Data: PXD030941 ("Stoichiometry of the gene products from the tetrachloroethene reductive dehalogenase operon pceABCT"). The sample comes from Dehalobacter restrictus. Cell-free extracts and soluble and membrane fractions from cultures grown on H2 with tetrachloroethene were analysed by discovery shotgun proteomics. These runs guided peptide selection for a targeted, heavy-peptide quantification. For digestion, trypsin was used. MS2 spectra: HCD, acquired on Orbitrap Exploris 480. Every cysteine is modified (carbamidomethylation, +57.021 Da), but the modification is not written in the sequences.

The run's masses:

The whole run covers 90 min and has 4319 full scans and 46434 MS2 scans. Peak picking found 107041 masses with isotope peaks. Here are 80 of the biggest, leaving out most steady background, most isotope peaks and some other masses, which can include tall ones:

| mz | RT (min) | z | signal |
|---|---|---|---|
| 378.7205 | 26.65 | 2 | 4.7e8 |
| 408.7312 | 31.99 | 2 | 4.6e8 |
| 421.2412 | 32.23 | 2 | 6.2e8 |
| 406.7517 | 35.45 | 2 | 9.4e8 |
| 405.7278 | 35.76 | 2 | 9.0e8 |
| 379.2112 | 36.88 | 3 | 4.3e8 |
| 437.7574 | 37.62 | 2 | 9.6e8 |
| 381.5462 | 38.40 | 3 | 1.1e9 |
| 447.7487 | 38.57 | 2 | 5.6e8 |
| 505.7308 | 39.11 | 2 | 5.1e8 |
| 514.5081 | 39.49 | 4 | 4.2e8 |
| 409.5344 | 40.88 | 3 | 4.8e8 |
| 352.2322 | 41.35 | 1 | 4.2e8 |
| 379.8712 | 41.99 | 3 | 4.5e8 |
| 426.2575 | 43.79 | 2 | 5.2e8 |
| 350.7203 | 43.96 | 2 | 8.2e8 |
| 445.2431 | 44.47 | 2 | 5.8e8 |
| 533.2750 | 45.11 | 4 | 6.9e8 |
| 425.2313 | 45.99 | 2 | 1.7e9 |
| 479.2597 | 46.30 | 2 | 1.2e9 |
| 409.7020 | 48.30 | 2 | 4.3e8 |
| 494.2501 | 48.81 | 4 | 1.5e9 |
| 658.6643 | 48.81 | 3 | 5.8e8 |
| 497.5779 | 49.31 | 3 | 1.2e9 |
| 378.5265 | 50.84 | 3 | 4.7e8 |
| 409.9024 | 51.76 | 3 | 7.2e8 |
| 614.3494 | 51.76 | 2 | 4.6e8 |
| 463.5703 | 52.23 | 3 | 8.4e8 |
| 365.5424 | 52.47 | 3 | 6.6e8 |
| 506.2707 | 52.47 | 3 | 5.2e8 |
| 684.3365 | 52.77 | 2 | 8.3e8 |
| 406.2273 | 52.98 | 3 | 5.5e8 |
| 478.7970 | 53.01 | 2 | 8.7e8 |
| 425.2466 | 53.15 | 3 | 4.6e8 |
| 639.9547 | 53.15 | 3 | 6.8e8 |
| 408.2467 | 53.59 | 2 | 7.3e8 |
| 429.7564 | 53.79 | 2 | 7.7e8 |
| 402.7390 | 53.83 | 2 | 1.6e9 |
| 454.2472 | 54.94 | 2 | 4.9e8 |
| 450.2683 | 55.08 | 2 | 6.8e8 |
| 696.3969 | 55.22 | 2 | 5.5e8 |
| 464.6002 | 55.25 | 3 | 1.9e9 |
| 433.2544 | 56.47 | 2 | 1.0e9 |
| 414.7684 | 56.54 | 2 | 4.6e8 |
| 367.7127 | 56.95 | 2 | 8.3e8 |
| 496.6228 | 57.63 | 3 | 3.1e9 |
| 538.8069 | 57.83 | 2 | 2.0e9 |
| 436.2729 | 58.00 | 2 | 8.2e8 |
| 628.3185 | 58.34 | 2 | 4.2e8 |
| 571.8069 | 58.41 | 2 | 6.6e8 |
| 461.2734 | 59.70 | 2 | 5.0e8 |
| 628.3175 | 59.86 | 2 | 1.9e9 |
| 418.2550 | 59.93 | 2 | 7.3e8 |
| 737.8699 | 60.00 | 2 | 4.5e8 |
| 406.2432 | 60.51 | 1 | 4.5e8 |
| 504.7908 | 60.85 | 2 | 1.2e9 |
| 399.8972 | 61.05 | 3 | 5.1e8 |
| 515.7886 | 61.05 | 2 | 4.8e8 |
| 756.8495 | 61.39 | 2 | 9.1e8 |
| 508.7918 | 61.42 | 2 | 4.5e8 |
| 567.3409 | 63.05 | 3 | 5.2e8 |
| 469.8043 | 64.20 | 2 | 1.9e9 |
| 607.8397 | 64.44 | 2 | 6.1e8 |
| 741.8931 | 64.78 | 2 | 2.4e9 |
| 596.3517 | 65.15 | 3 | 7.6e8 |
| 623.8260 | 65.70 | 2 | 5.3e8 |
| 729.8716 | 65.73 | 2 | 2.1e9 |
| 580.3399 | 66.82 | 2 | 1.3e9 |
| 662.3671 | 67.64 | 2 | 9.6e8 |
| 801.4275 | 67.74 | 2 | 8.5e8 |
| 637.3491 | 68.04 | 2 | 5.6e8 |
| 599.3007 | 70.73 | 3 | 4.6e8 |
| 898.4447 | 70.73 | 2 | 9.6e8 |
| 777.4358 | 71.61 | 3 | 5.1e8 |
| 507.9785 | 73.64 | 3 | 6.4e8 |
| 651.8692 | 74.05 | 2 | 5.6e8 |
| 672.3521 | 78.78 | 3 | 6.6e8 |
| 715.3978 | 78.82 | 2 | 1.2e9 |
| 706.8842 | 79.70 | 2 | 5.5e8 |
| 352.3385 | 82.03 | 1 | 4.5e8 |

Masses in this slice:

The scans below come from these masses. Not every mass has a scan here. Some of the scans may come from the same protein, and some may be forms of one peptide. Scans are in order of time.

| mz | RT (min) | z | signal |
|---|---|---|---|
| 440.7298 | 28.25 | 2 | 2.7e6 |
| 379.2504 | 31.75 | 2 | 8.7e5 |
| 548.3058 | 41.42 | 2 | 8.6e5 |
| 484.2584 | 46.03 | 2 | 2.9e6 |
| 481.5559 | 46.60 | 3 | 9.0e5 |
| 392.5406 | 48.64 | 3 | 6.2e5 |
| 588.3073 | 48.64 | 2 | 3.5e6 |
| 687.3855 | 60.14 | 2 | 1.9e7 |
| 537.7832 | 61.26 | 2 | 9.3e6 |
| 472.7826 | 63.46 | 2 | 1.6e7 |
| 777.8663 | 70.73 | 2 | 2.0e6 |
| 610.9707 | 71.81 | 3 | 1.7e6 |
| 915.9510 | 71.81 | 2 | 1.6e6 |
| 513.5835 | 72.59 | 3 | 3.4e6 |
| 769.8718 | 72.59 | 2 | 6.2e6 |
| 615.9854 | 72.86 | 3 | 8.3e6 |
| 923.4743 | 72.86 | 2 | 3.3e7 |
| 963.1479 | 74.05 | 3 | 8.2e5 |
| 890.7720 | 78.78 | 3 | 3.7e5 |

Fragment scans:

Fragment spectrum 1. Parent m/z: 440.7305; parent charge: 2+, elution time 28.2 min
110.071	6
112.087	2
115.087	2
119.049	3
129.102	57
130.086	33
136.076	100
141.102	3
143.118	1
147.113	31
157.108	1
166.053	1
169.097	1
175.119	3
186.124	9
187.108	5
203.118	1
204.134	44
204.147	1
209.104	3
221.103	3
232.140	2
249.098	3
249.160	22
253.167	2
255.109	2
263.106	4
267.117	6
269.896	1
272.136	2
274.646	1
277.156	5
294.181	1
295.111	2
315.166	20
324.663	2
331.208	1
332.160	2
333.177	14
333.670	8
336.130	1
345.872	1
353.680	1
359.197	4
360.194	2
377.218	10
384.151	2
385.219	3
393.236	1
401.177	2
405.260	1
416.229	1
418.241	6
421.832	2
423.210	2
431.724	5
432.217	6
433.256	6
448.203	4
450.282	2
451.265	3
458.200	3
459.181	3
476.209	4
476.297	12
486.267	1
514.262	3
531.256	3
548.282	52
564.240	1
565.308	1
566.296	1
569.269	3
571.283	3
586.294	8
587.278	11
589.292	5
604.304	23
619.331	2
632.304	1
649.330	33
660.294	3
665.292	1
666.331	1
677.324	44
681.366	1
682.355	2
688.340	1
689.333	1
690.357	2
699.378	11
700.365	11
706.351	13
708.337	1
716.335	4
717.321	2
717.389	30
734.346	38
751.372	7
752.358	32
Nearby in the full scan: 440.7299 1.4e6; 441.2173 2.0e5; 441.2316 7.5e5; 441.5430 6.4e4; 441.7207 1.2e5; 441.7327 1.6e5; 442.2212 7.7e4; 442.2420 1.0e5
Top candidate: YLRDEGK
Estimated probability: 99%
Protein: Cobaltochelatase subunit CobN (cobN, A0A857DGR8)
Fragment matches:
m/z 112.087: imm(R-NH3)
m/z 129.102: y1-H2O
m/z 130.086: y1-NH3
m/z 136.076: imm(Y)
m/z 147.113: y1
m/z 186.124: y2-H2O
m/z 187.108: y2-NH3
m/z 204.134: y2
m/z 249.160: a2
m/z 272.136: int RD
m/z 274.646: b4 2+
m/z 277.156: b2
m/z 315.166: y3-H2O
m/z 333.177: y3
m/z 359.197: y6 2+
m/z 385.219: int LRD
m/z 401.177: int RDE
m/z 405.260: a3
m/z 416.229: b3-NH3
m/z 431.724: parent-H2O 2+
m/z 432.217: parent-NH3 2+
m/z 433.256: b3
m/z 448.203: y4
m/z 458.200: int RDEG
m/z 514.262: int LRDE
m/z 531.256: b4-NH3
m/z 548.282: b4
m/z 586.294: y5-H2O
m/z 587.278: y5-NH3
m/z 604.304: y5
m/z 649.330: a5
m/z 660.294: b5-NH3
m/z 677.324: b5
m/z 699.378: y6-H2O
m/z 700.365: y6-NH3
m/z 706.351: a6
m/z 716.335: b6-H2O
m/z 717.321: b6-NH3
m/z 717.389: y6
m/z 734.346: b6

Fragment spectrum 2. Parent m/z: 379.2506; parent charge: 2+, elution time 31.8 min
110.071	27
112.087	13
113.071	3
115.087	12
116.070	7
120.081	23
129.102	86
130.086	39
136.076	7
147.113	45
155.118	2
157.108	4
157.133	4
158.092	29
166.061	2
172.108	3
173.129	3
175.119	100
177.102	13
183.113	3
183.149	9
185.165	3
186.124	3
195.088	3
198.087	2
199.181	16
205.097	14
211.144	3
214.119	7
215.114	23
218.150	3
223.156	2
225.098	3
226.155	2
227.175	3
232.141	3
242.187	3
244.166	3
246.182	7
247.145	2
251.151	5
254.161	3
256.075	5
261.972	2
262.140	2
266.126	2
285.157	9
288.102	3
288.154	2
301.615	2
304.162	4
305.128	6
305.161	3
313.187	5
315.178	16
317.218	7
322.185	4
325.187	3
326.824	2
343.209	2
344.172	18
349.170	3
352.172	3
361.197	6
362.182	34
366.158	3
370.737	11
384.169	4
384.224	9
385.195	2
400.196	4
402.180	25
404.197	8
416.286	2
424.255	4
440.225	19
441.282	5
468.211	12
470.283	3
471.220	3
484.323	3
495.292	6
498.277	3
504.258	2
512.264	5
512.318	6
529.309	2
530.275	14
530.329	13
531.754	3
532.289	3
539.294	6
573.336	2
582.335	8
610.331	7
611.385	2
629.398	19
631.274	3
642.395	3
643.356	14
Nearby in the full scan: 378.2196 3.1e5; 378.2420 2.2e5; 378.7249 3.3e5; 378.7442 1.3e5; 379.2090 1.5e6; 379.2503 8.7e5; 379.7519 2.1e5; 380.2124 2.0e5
Top candidate: KVNVAVK
Estimated probability: 99%
Protein: Cobaltochelatase subunit CobN (cobN, A0A857DGR8)
Fragment matches:
m/z 129.102: y1-H2O
m/z 130.086: y1-NH3
m/z 147.113: y1
m/z 211.144: b2-NH3
m/z 246.182: y2
m/z 317.218: y3
m/z 325.187: b3-NH3
m/z 370.737: parent-NH3 2+
m/z 416.286: y4
m/z 424.255: b4-NH3
m/z 441.282: b4
m/z 484.323: a5
m/z 495.292: b5-NH3
m/z 512.318: b5
m/z 530.329: y5
m/z 611.385: b6
m/z 629.398: y6

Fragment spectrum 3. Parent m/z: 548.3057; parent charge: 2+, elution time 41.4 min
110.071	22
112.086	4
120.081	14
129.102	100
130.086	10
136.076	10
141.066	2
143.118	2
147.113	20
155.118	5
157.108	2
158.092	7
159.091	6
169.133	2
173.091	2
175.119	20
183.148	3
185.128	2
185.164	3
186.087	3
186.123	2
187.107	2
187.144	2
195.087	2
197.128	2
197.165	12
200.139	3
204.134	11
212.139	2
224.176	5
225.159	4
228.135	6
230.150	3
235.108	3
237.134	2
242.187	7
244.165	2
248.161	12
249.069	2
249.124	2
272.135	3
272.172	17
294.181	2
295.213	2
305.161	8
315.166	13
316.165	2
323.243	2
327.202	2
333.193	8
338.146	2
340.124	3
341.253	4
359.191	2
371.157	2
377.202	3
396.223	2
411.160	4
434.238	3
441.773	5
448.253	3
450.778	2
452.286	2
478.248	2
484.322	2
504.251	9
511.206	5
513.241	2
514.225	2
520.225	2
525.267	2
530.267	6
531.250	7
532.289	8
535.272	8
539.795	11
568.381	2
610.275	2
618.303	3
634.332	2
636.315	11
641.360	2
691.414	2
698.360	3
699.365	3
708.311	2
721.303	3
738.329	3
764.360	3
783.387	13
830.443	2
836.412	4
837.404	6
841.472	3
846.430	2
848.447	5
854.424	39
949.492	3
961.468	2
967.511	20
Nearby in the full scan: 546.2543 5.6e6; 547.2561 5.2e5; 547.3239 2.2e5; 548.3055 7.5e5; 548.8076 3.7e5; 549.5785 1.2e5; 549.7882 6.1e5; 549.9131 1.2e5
Top candidate: KLAFTGTETK
Estimated probability: 99%
Protein: Gamma-glutamyl phosphate reductase (proA, A0A857DIY0)
Fragment matches:
m/z 120.081: imm(F)
m/z 129.102: y1-H2O
m/z 130.086: y1-NH3
m/z 147.113: y1
m/z 224.176: b2-H2O
m/z 225.159: b2-NH3
m/z 230.150: y2-H2O
m/z 242.187: b2
m/z 248.161: y2
m/z 272.172: b5-H2O 2+
m/z 295.213: b3-H2O
m/z 359.191: y3-H2O
m/z 377.202: y3
m/z 478.248: y4
m/z 535.272: y5
m/z 539.795: parent-NH3 2+
m/z 618.303: y6-H2O
m/z 636.315: y6
m/z 783.387: y7
m/z 830.443: b8-H2O
m/z 836.412: y8-H2O
m/z 837.404: y8-NH3
m/z 848.447: b8
m/z 854.424: y8
m/z 949.492: b9
m/z 967.511: y9

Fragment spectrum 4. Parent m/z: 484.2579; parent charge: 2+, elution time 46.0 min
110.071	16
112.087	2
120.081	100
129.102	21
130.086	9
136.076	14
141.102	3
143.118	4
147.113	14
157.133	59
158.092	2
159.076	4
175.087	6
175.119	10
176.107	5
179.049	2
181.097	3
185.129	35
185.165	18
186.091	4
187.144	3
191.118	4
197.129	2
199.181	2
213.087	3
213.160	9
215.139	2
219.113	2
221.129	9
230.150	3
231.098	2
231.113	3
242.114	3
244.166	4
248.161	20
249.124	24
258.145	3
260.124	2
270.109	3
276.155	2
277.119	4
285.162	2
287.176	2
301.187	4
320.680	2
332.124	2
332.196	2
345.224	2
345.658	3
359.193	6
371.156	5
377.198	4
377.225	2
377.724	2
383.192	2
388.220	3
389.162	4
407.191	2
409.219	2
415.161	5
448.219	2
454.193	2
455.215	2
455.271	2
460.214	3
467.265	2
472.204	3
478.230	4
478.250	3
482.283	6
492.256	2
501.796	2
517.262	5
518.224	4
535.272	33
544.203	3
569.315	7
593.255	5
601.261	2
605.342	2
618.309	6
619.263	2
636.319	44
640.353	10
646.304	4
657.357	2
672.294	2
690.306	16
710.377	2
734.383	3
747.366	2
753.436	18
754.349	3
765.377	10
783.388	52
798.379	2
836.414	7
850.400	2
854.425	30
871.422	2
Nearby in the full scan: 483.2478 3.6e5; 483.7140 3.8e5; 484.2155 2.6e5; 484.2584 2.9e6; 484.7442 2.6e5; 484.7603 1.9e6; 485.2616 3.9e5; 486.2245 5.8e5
Compared with scan 3, this peptide measures about 128.10 Da lighter. Shared peaks include scan 3's y1, y2, y4, y5, y6, y7 and y8.
Top candidate: LAFTGTETK
Estimated probability: 99%
Protein: Gamma-glutamyl phosphate reductase (proA, A0A857DIY0)
Fragment matches:
m/z 120.081: imm(F)
m/z 129.102: y1-H2O
m/z 130.086: y1-NH3
m/z 147.113: y1
m/z 157.133: a2
m/z 159.076: int TG
m/z 185.129: b2
m/z 191.118: int AF-CO
m/z 213.087: int TE-H2O
m/z 219.113: int AF
m/z 221.129: int FT-CO
m/z 230.150: y2-H2O
m/z 231.098: int TE
m/z 231.113: y4-NH3 2+
m/z 242.114: int TGT-H2O
m/z 248.161: y2
m/z 249.124: int FT
m/z 260.124: int TGT
m/z 332.196: b3
m/z 359.193: y3-H2O
m/z 383.192: y7-H2O 2+
m/z 407.191: int FTGT
m/z 478.250: y4
m/z 517.262: y5-H2O
m/z 535.272: y5
m/z 618.309: y6-H2O
m/z 636.319: y6
m/z 765.377: y7-H2O
m/z 783.388: y7
m/z 836.414: y8-H2O
m/z 854.425: y8

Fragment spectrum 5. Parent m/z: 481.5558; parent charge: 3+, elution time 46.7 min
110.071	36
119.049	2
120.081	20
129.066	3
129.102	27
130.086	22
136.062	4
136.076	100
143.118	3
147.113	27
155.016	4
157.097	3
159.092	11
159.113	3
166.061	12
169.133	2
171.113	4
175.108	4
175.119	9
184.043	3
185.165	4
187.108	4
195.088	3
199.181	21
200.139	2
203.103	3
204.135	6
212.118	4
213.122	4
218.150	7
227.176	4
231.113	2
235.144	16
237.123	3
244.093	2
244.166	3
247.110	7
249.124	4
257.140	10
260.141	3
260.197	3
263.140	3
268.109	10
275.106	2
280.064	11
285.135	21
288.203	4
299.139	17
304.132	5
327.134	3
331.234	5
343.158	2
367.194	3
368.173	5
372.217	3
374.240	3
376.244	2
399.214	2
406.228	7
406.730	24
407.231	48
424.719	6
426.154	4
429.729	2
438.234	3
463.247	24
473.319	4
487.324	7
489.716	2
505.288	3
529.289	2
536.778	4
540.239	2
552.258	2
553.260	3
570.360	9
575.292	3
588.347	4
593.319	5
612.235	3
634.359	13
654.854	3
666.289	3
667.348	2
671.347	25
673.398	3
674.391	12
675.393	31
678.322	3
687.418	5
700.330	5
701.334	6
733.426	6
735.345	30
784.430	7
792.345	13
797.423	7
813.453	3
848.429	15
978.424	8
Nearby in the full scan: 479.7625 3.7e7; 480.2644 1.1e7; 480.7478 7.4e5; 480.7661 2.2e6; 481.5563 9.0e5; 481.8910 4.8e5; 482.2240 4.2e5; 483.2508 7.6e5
Top candidate: VYTTWGCHAYGK
Estimated probability: 99%
Protein: Cobaltochelatase subunit CobN (cobN, A0A857DGR8)
Fragment matches:
m/z 110.071: imm(H)
m/z 129.102: y1-H2O
m/z 130.086: y1-NH3
m/z 136.076: imm(Y)
m/z 147.113: y1
m/z 159.092: imm(W)
m/z 187.108: y2-NH3
m/z 204.135: y2
m/z 235.144: a2
m/z 263.140: b2
m/z 367.194: y3
m/z 426.154: int GCHA
m/z 438.234: y4
m/z 489.716: y8 2+
m/z 540.239: y9 2+
m/z 575.292: y5
m/z 792.345: y7
m/z 978.424: y8

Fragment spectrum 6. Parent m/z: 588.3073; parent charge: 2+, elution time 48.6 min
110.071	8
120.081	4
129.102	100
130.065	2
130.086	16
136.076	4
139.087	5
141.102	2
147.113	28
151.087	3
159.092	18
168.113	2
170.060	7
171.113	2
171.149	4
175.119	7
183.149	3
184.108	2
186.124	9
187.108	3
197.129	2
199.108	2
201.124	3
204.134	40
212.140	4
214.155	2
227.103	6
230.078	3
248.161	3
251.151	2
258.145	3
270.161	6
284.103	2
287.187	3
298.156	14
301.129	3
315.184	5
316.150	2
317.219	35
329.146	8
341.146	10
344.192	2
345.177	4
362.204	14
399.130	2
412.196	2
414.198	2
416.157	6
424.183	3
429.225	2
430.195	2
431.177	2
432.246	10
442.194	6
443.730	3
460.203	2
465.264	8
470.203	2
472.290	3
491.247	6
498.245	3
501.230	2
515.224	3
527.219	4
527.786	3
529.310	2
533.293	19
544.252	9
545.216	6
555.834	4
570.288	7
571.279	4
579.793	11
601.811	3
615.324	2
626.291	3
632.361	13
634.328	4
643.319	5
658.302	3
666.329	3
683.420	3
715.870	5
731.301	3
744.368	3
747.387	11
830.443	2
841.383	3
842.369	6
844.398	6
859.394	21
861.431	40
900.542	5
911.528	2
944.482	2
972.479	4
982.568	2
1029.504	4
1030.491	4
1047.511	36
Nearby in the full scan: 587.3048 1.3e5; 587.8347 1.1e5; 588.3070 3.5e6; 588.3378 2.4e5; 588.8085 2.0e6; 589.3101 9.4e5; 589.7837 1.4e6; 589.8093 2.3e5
Top candidate: KWNDVTDLGK
Estimated probability: 99%
Protein: Cobaltochelatase subunit CobN (cobN, A0A857DGR8)
Fragment matches:
m/z 129.102: y1-H2O
m/z 130.086: y1-NH3
m/z 147.113: y1
m/z 159.092: imm(W)
m/z 171.113: int LG
m/z 186.124: y2-H2O
m/z 187.108: y2-NH3
m/z 201.124: int VT
m/z 204.134: y2
m/z 230.078: int ND
m/z 258.145: y5-H2O 2+
m/z 287.187: a2
m/z 298.156: b2-NH3
m/z 301.129: int WN
m/z 315.184: b2
m/z 316.150: int DVT
m/z 317.219: y3
m/z 329.146: int NDV
m/z 412.196: b3-NH3
m/z 416.157: int WND
m/z 429.225: b3
m/z 430.195: int NDVT
m/z 431.177: int DVTD
m/z 432.246: y4
m/z 515.224: int WNDV
m/z 527.219: b4-NH3
m/z 533.293: y5
m/z 544.252: b4
m/z 579.793: parent-NH3 2+
m/z 615.324: a5
m/z 626.291: b5-NH3
m/z 632.361: y6
m/z 643.319: b5
m/z 744.368: b6
m/z 747.387: y7
m/z 841.383: b7-H2O
m/z 842.369: b7-NH3
m/z 844.398: y8-NH3
m/z 859.394: b7
m/z 861.431: y8
m/z 944.482: a8
m/z 972.479: b8
m/z 1029.504: b9
m/z 1030.491: y9-NH3
m/z 1047.511: y9

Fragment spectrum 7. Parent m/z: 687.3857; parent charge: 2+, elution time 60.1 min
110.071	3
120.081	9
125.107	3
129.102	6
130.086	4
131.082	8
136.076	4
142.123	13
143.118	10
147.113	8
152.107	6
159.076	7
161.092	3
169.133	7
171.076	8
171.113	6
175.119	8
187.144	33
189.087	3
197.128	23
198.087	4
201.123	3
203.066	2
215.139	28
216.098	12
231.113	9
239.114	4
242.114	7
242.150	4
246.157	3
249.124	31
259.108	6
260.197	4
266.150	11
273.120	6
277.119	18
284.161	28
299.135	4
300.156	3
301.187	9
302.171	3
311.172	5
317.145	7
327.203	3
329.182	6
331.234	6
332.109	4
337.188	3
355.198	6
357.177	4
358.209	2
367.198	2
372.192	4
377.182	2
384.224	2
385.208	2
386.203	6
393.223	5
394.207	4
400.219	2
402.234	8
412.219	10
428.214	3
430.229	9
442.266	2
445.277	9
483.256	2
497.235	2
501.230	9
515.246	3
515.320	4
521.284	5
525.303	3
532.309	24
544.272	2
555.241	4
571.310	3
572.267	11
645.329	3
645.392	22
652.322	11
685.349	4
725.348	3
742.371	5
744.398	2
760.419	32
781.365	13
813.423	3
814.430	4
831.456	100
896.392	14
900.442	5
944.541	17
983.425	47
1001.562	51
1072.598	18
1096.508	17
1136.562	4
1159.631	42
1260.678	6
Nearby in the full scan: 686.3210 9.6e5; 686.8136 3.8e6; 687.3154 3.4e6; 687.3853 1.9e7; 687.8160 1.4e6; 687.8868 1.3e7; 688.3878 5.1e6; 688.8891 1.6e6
Top candidate: LTSAGIADISNAIK
Estimated probability: 99%
Protein: Gamma-glutamyl phosphate reductase (proA, A0A857DIY0)
Fragment matches:
m/z 129.102: y1-H2O
m/z 130.086: y1-NH3
m/z 131.082: int SA-CO
m/z 143.118: int GI-CO
m/z 147.113: y1
m/z 159.076: int SA
m/z 161.092: int TS-CO
m/z 171.076: int TS-H2O
m/z 171.113: int GI
m/z 187.144: a2
m/z 189.087: int TS
m/z 197.128: b2-H2O
m/z 198.087: int SAG-H2O
m/z 201.123: int IS
m/z 215.139: b2
m/z 216.098: int SAG
m/z 242.150: int AGI
m/z 260.197: y2
m/z 273.120: int SNA
m/z 284.161: b3-H2O
m/z 300.156: int IAD
m/z 302.171: b3
m/z 317.145: int TSAG
m/z 329.182: int SAGI
m/z 331.234: y3
m/z 355.198: b4-H2O
m/z 357.177: int GIAD
m/z 386.203: int ISNA
m/z 402.234: a5
m/z 412.219: b5-H2O
m/z 430.229: b5
m/z 445.277: y4
m/z 525.303: b6-H2O
m/z 532.309: y5
m/z 571.310: y12-H2O 2+
m/z 645.392: y6
m/z 760.419: y7
m/z 814.430: y8-NH3
m/z 831.456: y8
m/z 944.541: y9
m/z 1001.562: y10
m/z 1072.598: y11
m/z 1159.631: y12
m/z 1260.678: y13

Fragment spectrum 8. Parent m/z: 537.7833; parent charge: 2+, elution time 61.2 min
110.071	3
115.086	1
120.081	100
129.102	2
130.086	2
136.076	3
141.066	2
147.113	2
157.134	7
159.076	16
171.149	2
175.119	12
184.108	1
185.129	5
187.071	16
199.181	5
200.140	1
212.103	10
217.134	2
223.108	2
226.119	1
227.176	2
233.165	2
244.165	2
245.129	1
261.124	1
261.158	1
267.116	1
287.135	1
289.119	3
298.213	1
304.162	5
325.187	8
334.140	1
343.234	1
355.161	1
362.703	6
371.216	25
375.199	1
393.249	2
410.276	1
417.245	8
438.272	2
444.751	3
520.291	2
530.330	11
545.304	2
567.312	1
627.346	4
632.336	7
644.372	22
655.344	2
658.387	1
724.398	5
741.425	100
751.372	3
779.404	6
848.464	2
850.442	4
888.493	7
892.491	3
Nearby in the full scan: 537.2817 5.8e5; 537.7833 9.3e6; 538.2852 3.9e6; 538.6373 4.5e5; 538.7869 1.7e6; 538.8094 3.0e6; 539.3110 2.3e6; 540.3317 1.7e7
Top candidate: DAFPNLIER
Estimated probability: 99%
Protein: Cobaltochelatase subunit CobN (cobN, A0A857DGR8)
Fragment matches:
m/z 120.081: imm(F)
m/z 159.076: a2
m/z 175.119: y1
m/z 184.108: int PN-CO
m/z 187.071: b2
m/z 199.181: int LI-CO
m/z 212.103: int PN
m/z 217.134: int FP-CO
m/z 227.176: int LI
m/z 245.129: int FP
m/z 287.135: y2-NH3
m/z 304.162: y2
m/z 325.187: int PNL
m/z 334.140: b3
m/z 362.703: y6-NH3 2+
m/z 371.216: y6 2+
m/z 417.245: y3
m/z 438.272: int PNLI
m/z 444.751: y7 2+
m/z 530.330: y4
m/z 567.312: int PNLIE
m/z 627.346: y5-NH3
m/z 644.372: y5
m/z 724.398: y6-NH3
m/z 741.425: y6
m/z 888.493: y7

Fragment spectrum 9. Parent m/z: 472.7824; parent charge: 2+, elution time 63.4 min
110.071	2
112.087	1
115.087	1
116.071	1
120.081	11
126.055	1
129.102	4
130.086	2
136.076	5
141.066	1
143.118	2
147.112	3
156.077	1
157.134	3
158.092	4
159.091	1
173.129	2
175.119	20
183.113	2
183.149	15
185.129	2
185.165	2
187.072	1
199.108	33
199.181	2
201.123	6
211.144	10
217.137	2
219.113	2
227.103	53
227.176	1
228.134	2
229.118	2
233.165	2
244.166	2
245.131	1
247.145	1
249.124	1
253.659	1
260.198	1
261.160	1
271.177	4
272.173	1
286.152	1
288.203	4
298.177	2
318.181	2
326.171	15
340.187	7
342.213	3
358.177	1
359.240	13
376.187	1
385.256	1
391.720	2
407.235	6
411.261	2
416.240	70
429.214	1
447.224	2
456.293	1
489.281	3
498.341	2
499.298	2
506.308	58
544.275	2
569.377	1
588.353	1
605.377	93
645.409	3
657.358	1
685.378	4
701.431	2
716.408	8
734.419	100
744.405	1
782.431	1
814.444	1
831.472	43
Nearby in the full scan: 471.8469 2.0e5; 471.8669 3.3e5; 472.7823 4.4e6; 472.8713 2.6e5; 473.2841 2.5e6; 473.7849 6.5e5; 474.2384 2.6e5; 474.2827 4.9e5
Top candidate: LPEVFALR
Estimated probability: 99%
Protein: Cobaltochelatase subunit CobN (cobN, A0A857DGR8)
Fragment matches:
m/z 112.087: imm(R-NH3)
m/z 120.081: imm(F)
m/z 157.134: int AL-CO
m/z 158.092: y1-NH3
m/z 175.119: y1
m/z 183.149: a2
m/z 185.129: int AL
m/z 199.108: int PE-CO
m/z 201.123: int EV-CO
m/z 211.144: b2
m/z 219.113: int FA
m/z 227.103: int PE
m/z 229.118: int EV
m/z 247.145: int VF
m/z 253.659: y4 2+
m/z 271.177: y2-NH3
m/z 288.203: y2
m/z 318.181: int VFA
m/z 326.171: int PEV
m/z 340.187: b3
m/z 342.213: y3-NH3
m/z 359.240: y3
m/z 407.235: y7-H2O 2+
m/z 416.240: y7 2+
m/z 447.224: int EVFA
m/z 489.281: y4-NH3
m/z 506.308: y4
m/z 544.275: int PEVFA
m/z 588.353: y5-NH3
m/z 605.377: y5
m/z 657.358: b6
m/z 716.408: y6-H2O
m/z 734.419: y6
m/z 814.444: y7-NH3
m/z 831.472: y7
Another precursor seems to contribute: EFVLAPLR, charge 2, m/z 472.78; its peaks: b3 376.187, y3 385.256, y4 456.293, y5 569.377

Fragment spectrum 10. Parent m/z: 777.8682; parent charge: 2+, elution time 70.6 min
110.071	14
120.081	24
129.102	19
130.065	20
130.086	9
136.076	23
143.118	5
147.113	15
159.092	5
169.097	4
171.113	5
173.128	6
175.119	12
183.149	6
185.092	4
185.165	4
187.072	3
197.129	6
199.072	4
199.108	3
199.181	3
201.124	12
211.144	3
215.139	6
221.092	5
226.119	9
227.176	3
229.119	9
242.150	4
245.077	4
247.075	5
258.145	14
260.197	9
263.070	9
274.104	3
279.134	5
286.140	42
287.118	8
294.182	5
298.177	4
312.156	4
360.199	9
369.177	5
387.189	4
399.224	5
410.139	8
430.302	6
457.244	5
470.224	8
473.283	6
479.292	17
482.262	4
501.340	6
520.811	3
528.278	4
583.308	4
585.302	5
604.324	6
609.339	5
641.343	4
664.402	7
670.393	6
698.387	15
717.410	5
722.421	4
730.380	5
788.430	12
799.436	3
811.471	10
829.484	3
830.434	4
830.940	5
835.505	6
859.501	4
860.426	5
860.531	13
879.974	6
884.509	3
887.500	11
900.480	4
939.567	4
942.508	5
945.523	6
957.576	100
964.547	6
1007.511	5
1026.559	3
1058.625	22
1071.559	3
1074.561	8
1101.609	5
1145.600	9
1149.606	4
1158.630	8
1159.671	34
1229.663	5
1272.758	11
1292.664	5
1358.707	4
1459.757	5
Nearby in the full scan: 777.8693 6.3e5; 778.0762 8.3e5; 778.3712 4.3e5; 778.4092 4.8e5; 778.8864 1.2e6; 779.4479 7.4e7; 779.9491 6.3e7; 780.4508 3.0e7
Top candidate: M[Oxidation]DFAEDLIMIGQR
Estimated probability: 90%
Protein: Gamma-glutamyl phosphate reductase (proA, A0A857DIY0)
Fragment matches:
m/z 120.081: imm(F)
m/z 175.119: y1
m/z 199.072: b2-CH4SO
m/z 263.070: b2
m/z 360.199: y3
m/z 410.139: b3
m/z 473.283: y4
m/z 604.324: y5
m/z 717.410: y6
m/z 945.523: y8
m/z 1074.561: y9
m/z 1145.600: y10
m/z 1292.664: y11

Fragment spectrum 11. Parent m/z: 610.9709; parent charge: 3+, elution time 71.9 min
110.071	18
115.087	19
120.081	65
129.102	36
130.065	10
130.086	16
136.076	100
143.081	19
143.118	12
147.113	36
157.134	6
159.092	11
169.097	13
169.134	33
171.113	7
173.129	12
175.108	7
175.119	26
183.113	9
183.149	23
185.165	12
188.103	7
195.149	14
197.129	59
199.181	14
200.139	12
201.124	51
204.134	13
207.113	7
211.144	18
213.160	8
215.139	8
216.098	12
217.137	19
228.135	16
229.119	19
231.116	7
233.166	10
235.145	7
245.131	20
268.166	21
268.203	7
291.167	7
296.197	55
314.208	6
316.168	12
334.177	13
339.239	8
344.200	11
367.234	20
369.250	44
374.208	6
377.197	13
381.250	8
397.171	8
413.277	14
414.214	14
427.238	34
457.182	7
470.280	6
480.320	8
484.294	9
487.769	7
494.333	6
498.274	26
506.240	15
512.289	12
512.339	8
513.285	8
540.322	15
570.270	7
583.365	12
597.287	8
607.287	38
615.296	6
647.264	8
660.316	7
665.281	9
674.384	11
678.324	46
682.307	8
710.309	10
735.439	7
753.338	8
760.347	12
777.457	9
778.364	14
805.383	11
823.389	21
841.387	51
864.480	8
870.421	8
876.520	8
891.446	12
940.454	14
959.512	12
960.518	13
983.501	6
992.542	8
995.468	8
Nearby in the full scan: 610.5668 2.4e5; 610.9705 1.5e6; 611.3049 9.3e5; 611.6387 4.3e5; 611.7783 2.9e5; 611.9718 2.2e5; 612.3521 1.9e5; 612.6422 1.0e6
Top candidate: YPESTSILVYATEAMR
Estimated probability: 99%
Protein: Cobaltochelatase subunit CobN (cobN, A0A857DGR8)
Fragment matches:
m/z 136.076: imm(Y)
m/z 175.119: y1
m/z 296.197: int SIL-H2O
m/z 314.208: int SIL
m/z 334.177: int VYA
m/z 377.197: y3
m/z 413.277: int SILV
m/z 506.240: y4
m/z 607.287: y5
m/z 615.296: int PESTSI
m/z 647.264: b6-H2O
m/z 660.316: y6-H2O
m/z 665.281: b6
m/z 678.324: y6
m/z 760.347: b7-H2O
m/z 778.364: b7
m/z 841.387: y7
m/z 891.446: b8
m/z 940.454: y8
Another precursor seems to contribute: AELDHGSLIPLYFLHQAGWSGK, charge 4, m/z 610.57; its peaks: y1 147.113, y2 204.134, y3 291.167, b7 710.309, y8 870.421, y9 983.501

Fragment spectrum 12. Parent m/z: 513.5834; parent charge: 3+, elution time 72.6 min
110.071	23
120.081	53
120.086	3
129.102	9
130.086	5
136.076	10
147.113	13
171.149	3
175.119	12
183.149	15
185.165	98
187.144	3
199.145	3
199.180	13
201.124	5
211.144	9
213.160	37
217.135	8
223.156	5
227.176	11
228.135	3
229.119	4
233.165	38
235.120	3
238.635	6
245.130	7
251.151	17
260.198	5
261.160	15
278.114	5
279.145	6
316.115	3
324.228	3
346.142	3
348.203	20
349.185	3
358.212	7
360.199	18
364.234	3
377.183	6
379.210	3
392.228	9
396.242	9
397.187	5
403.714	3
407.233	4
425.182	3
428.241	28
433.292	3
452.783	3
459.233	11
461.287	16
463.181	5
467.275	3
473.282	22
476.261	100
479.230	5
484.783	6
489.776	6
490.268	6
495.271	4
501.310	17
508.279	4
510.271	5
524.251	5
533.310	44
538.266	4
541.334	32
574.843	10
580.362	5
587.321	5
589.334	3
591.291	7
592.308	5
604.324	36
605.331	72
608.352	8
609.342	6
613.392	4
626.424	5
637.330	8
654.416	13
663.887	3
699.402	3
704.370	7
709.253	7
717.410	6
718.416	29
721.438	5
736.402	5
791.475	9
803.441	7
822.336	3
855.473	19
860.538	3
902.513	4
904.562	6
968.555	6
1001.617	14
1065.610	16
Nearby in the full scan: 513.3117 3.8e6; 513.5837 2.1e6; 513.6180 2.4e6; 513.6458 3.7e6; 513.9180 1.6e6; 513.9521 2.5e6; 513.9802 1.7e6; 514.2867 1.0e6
Against scan 10, the neutral mass is about 15.99 Da lighter. Recurring here: that scan's y1, y3, y4, y5 and y6.
Top candidate: MDFAEDLIMIGQR
Estimated probability: 90%
Protein: Gamma-glutamyl phosphate reductase (proA, A0A857DIY0)
Fragment matches:
m/z 120.081: imm(F)
m/z 175.119: y1
m/z 360.199: y3
m/z 407.233: y7-NH3 2+
m/z 473.282: y4
m/z 604.324: y5
m/z 709.253: b6
m/z 717.410: y6
m/z 822.336: b7

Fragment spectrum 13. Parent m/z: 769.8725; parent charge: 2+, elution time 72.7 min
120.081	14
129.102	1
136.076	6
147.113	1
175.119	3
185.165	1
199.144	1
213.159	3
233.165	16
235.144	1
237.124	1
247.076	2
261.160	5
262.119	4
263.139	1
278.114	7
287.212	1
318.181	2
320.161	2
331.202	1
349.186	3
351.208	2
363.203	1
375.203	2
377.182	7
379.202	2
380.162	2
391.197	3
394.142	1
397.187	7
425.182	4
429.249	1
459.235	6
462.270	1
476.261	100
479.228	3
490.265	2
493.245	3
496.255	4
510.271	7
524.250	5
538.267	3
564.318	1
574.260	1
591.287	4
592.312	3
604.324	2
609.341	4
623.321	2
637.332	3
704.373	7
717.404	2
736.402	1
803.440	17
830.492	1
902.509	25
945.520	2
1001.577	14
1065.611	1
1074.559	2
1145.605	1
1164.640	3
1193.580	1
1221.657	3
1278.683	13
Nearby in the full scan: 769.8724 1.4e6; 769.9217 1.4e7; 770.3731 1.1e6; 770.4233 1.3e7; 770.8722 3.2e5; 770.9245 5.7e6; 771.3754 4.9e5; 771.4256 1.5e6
Same neutral mass as scan 12, in a different charge state and at about the same time. Shared peaks include that scan's y1, y5 and y6.
Top candidate: MDFAEDLIMIGQR
Estimated probability: 90%
Protein: Gamma-glutamyl phosphate reductase (proA, A0A857DIY0)
Fragment matches:
m/z 120.081: imm(F)
m/z 175.119: y1
m/z 247.076: b2
m/z 394.142: b3
m/z 604.324: y5
m/z 717.404: y6
m/z 830.492: y7
m/z 945.520: y8
m/z 1074.559: y9
m/z 1145.605: y10
Another precursor seems to contribute: LFGGYVVVIDPGFR, charge 2, m/z 769.92; its peaks: b2 261.160, b3 318.181, b4 375.203, y4 476.261, b5 538.267, y5 591.287, b6 637.332, y6 704.373, b7 736.402, y7 803.440, y8 902.509, y9 1001.577, y10 1164.640, y11 1221.657, y12 1278.683

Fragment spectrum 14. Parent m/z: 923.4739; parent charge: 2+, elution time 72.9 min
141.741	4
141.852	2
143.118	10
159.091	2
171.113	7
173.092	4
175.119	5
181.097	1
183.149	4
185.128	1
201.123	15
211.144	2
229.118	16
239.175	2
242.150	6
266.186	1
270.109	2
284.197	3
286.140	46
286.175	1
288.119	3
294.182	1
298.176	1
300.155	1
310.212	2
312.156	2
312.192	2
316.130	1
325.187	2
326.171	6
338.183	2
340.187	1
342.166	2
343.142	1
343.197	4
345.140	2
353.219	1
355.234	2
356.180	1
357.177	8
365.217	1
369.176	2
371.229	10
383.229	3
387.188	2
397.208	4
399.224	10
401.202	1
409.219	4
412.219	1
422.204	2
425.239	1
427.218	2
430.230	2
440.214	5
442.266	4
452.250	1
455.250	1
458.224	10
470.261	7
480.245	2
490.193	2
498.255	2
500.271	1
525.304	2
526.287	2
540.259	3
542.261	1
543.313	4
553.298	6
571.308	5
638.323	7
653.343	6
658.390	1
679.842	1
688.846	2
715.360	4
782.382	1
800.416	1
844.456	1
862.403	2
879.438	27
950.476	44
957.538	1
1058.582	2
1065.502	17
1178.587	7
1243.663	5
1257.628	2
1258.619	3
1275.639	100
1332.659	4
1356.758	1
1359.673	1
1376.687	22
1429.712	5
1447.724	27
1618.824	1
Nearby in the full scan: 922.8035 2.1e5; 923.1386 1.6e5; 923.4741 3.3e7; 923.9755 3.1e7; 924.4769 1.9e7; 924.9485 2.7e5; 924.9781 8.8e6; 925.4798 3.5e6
Top candidate: SSWEIGQTLADQLLER
Estimated probability: 90%
Protein: Cobaltochelatase subunit CobN (cobN, A0A857DGR8)
Fragment matches:
m/z 159.091: imm(W)
m/z 175.119: y1
m/z 343.142: b3-H2O
m/z 470.261: y8-H2O 2+
m/z 490.193: b4
m/z 658.390: y5
m/z 844.456: y7
m/z 957.538: y8
m/z 1058.582: y9
m/z 1243.663: y11
m/z 1356.758: y12
m/z 1429.712: b13

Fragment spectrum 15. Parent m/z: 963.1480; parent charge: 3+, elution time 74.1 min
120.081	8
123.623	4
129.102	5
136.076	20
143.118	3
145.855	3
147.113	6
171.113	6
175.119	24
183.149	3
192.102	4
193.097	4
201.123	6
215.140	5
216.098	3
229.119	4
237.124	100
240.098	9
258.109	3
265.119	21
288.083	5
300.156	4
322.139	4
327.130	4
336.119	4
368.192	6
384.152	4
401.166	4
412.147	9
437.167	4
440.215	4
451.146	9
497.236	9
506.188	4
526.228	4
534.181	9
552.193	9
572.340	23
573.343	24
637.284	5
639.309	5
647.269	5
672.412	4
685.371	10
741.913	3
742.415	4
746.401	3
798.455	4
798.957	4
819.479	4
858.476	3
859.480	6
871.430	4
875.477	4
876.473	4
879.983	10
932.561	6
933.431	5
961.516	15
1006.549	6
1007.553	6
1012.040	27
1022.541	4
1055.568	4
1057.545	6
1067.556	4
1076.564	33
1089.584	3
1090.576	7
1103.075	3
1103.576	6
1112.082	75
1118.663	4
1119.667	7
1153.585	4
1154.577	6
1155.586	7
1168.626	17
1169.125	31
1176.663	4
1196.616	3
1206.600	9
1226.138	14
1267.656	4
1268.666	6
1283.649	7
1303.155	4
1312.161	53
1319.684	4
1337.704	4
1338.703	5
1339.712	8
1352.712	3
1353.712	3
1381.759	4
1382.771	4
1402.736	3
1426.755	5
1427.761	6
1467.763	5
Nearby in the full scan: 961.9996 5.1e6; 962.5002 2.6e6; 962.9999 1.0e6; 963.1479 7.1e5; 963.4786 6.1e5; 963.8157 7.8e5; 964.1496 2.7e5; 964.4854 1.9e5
Top candidate: TYGDDIAETYYLLGVRPVWLGNTDR
Estimated probability: 99%
Protein: Cobaltochelatase subunit CobN (cobN, A0A857DGR8)
Fragment matches:
m/z 136.076: imm(Y)
m/z 143.118: int LG-CO
m/z 171.113: int LG
m/z 175.119: y1
m/z 201.123: int DI-CO
m/z 216.098: int NT
m/z 229.119: int DI
m/z 237.124: a2
m/z 265.119: b2
m/z 288.083: int GDD
m/z 300.156: int DIA
m/z 322.139: b3
m/z 336.119: int YGD
m/z 401.166: int GDDI
m/z 437.167: b4
m/z 440.215: int YYL
m/z 451.146: int YGDD
m/z 534.181: b5-H2O
m/z 552.193: b5
m/z 647.269: b6-H2O
m/z 685.371: y12 2+
m/z 741.913: y13 2+
m/z 742.415: y13 2+ isotope
m/z 798.455: y14 2+
m/z 798.957: y14 2+ isotope
m/z 879.983: y15 2+
m/z 961.516: y16 2+
m/z 1012.040: y17 2+
m/z 1057.545: y9
m/z 1067.556: y18-H2O 2+
m/z 1076.564: y18 2+
m/z 1103.075: y19-H2O 2+
m/z 1103.576: y19-NH3 2+
m/z 1112.082: y19 2+
m/z 1154.577: b20-H2O 2+
m/z 1168.626: y20 2+
m/z 1169.125: y20 2+ isotope
m/z 1196.616: y10-NH3
m/z 1226.138: y21 2+
m/z 1283.649: y22 2+
m/z 1303.155: y23-H2O 2+
m/z 1312.161: y23 2+
m/z 1352.712: y12-NH3
m/z 1353.712: y12-NH3 isotope

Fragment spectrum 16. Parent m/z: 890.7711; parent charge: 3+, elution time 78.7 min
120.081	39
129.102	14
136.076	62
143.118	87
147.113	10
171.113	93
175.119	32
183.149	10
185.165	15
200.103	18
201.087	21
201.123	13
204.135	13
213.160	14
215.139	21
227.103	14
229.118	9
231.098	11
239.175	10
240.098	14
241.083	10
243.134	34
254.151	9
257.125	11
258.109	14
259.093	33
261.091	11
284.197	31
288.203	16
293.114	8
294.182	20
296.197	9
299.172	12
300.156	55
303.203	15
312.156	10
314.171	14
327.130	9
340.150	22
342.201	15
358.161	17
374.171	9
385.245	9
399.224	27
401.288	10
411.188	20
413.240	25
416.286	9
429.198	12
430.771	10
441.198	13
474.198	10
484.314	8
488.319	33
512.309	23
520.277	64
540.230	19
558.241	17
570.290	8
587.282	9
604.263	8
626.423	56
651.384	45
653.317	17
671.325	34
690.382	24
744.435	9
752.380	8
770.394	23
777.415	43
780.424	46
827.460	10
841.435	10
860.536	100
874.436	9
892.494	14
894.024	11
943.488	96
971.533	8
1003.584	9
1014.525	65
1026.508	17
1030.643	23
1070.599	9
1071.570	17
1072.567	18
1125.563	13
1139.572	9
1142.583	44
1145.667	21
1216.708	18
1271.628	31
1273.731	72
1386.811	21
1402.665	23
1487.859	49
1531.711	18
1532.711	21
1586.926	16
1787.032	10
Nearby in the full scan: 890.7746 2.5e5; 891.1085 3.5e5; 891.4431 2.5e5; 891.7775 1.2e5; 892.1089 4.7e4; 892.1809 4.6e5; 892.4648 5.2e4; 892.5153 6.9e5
Top candidate: EEVAELVAQGIEMEQAYEYSLIR
Estimated probability: 99%
Protein: Cobaltochelatase subunit CobN (cobN, A0A857DGR8)
Fragment matches:
m/z 136.076: imm(Y)
m/z 175.119: y1
m/z 231.098: a2
m/z 241.083: b2-H2O
m/z 257.125: int AQG
m/z 259.093: b2
m/z 284.197: int LVA
m/z 288.203: y2
m/z 299.172: int VAQ
m/z 300.156: int EVA
m/z 314.171: int AEL
m/z 340.150: b3-H2O
m/z 342.201: int ELV
m/z 358.161: b3
m/z 374.171: int IEM
m/z 401.288: y3
m/z 411.188: b4-H2O
m/z 413.240: int VAEL
m/z 429.198: b4
m/z 488.319: y4
m/z 540.230: b5-H2O
m/z 558.241: b5
m/z 651.384: y5
m/z 653.317: b6-H2O
m/z 671.325: b6
m/z 752.380: b7-H2O
m/z 770.394: b7
m/z 780.424: y6
m/z 841.435: b8
m/z 943.488: y7
m/z 1014.525: y8
m/z 1026.508: b10
m/z 1125.563: y9-NH3
m/z 1142.583: y9
m/z 1271.628: y10
m/z 1402.665: y11
m/z 1531.711: y12
m/z 1532.711: y12 isotope

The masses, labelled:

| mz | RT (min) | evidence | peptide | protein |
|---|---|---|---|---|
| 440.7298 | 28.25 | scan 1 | YLRDEGK | cobN |
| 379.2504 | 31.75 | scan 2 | KVNVAVK | cobN |
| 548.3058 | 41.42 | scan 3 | KLAFTGTETK | proA |
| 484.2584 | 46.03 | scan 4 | LAFTGTETK | proA |
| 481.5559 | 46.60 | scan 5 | VYTTWGCHAYGK | cobN |
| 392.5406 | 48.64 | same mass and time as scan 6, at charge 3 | KWNDVTDLGK | cobN |
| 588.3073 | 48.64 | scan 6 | KWNDVTDLGK | cobN |
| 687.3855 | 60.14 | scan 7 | LTSAGIADISNAIK | proA |
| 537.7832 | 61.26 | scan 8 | DAFPNLIER | cobN |
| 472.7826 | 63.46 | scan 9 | LPEVFALR | cobN |
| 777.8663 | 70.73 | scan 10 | M[Oxidation]DFAEDLIMIGQR | proA |
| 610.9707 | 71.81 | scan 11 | YPESTSILVYATEAMR | cobN |
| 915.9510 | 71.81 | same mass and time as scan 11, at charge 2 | YPESTSILVYATEAMR | cobN |
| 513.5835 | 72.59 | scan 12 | MDFAEDLIMIGQR | proA |
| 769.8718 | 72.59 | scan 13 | MDFAEDLIMIGQR | proA |
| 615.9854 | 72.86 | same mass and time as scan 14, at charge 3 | SSWEIGQTLADQLLER | cobN |
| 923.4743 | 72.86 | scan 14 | SSWEIGQTLADQLLER | cobN |
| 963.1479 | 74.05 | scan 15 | TYGDDIAETYYLLGVRPVWLGNTDR | cobN |
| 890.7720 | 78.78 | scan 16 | EEVAELVAQGIEMEQAYEYSLIR | cobN |

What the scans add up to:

- Scans 1, 2, 5, 6, 8, 9, 11, 14, 15 and 16: 10 peptides of Cobaltochelatase subunit CobN (cobN, A0A857DGR8). These scans cover residues 877-940, 969-977, 1003-1025, 1046-1067, 1074-1081 and 1084-1090 of its 1262 residues.
- Scans 3, 4, 7, 10, 12 and 13: 4 peptides of Gamma-glutamyl phosphate reductase (proA, A0A857DIY0). These scans cover residues 1-13, 20-29 and 73-86 of its 417 residues.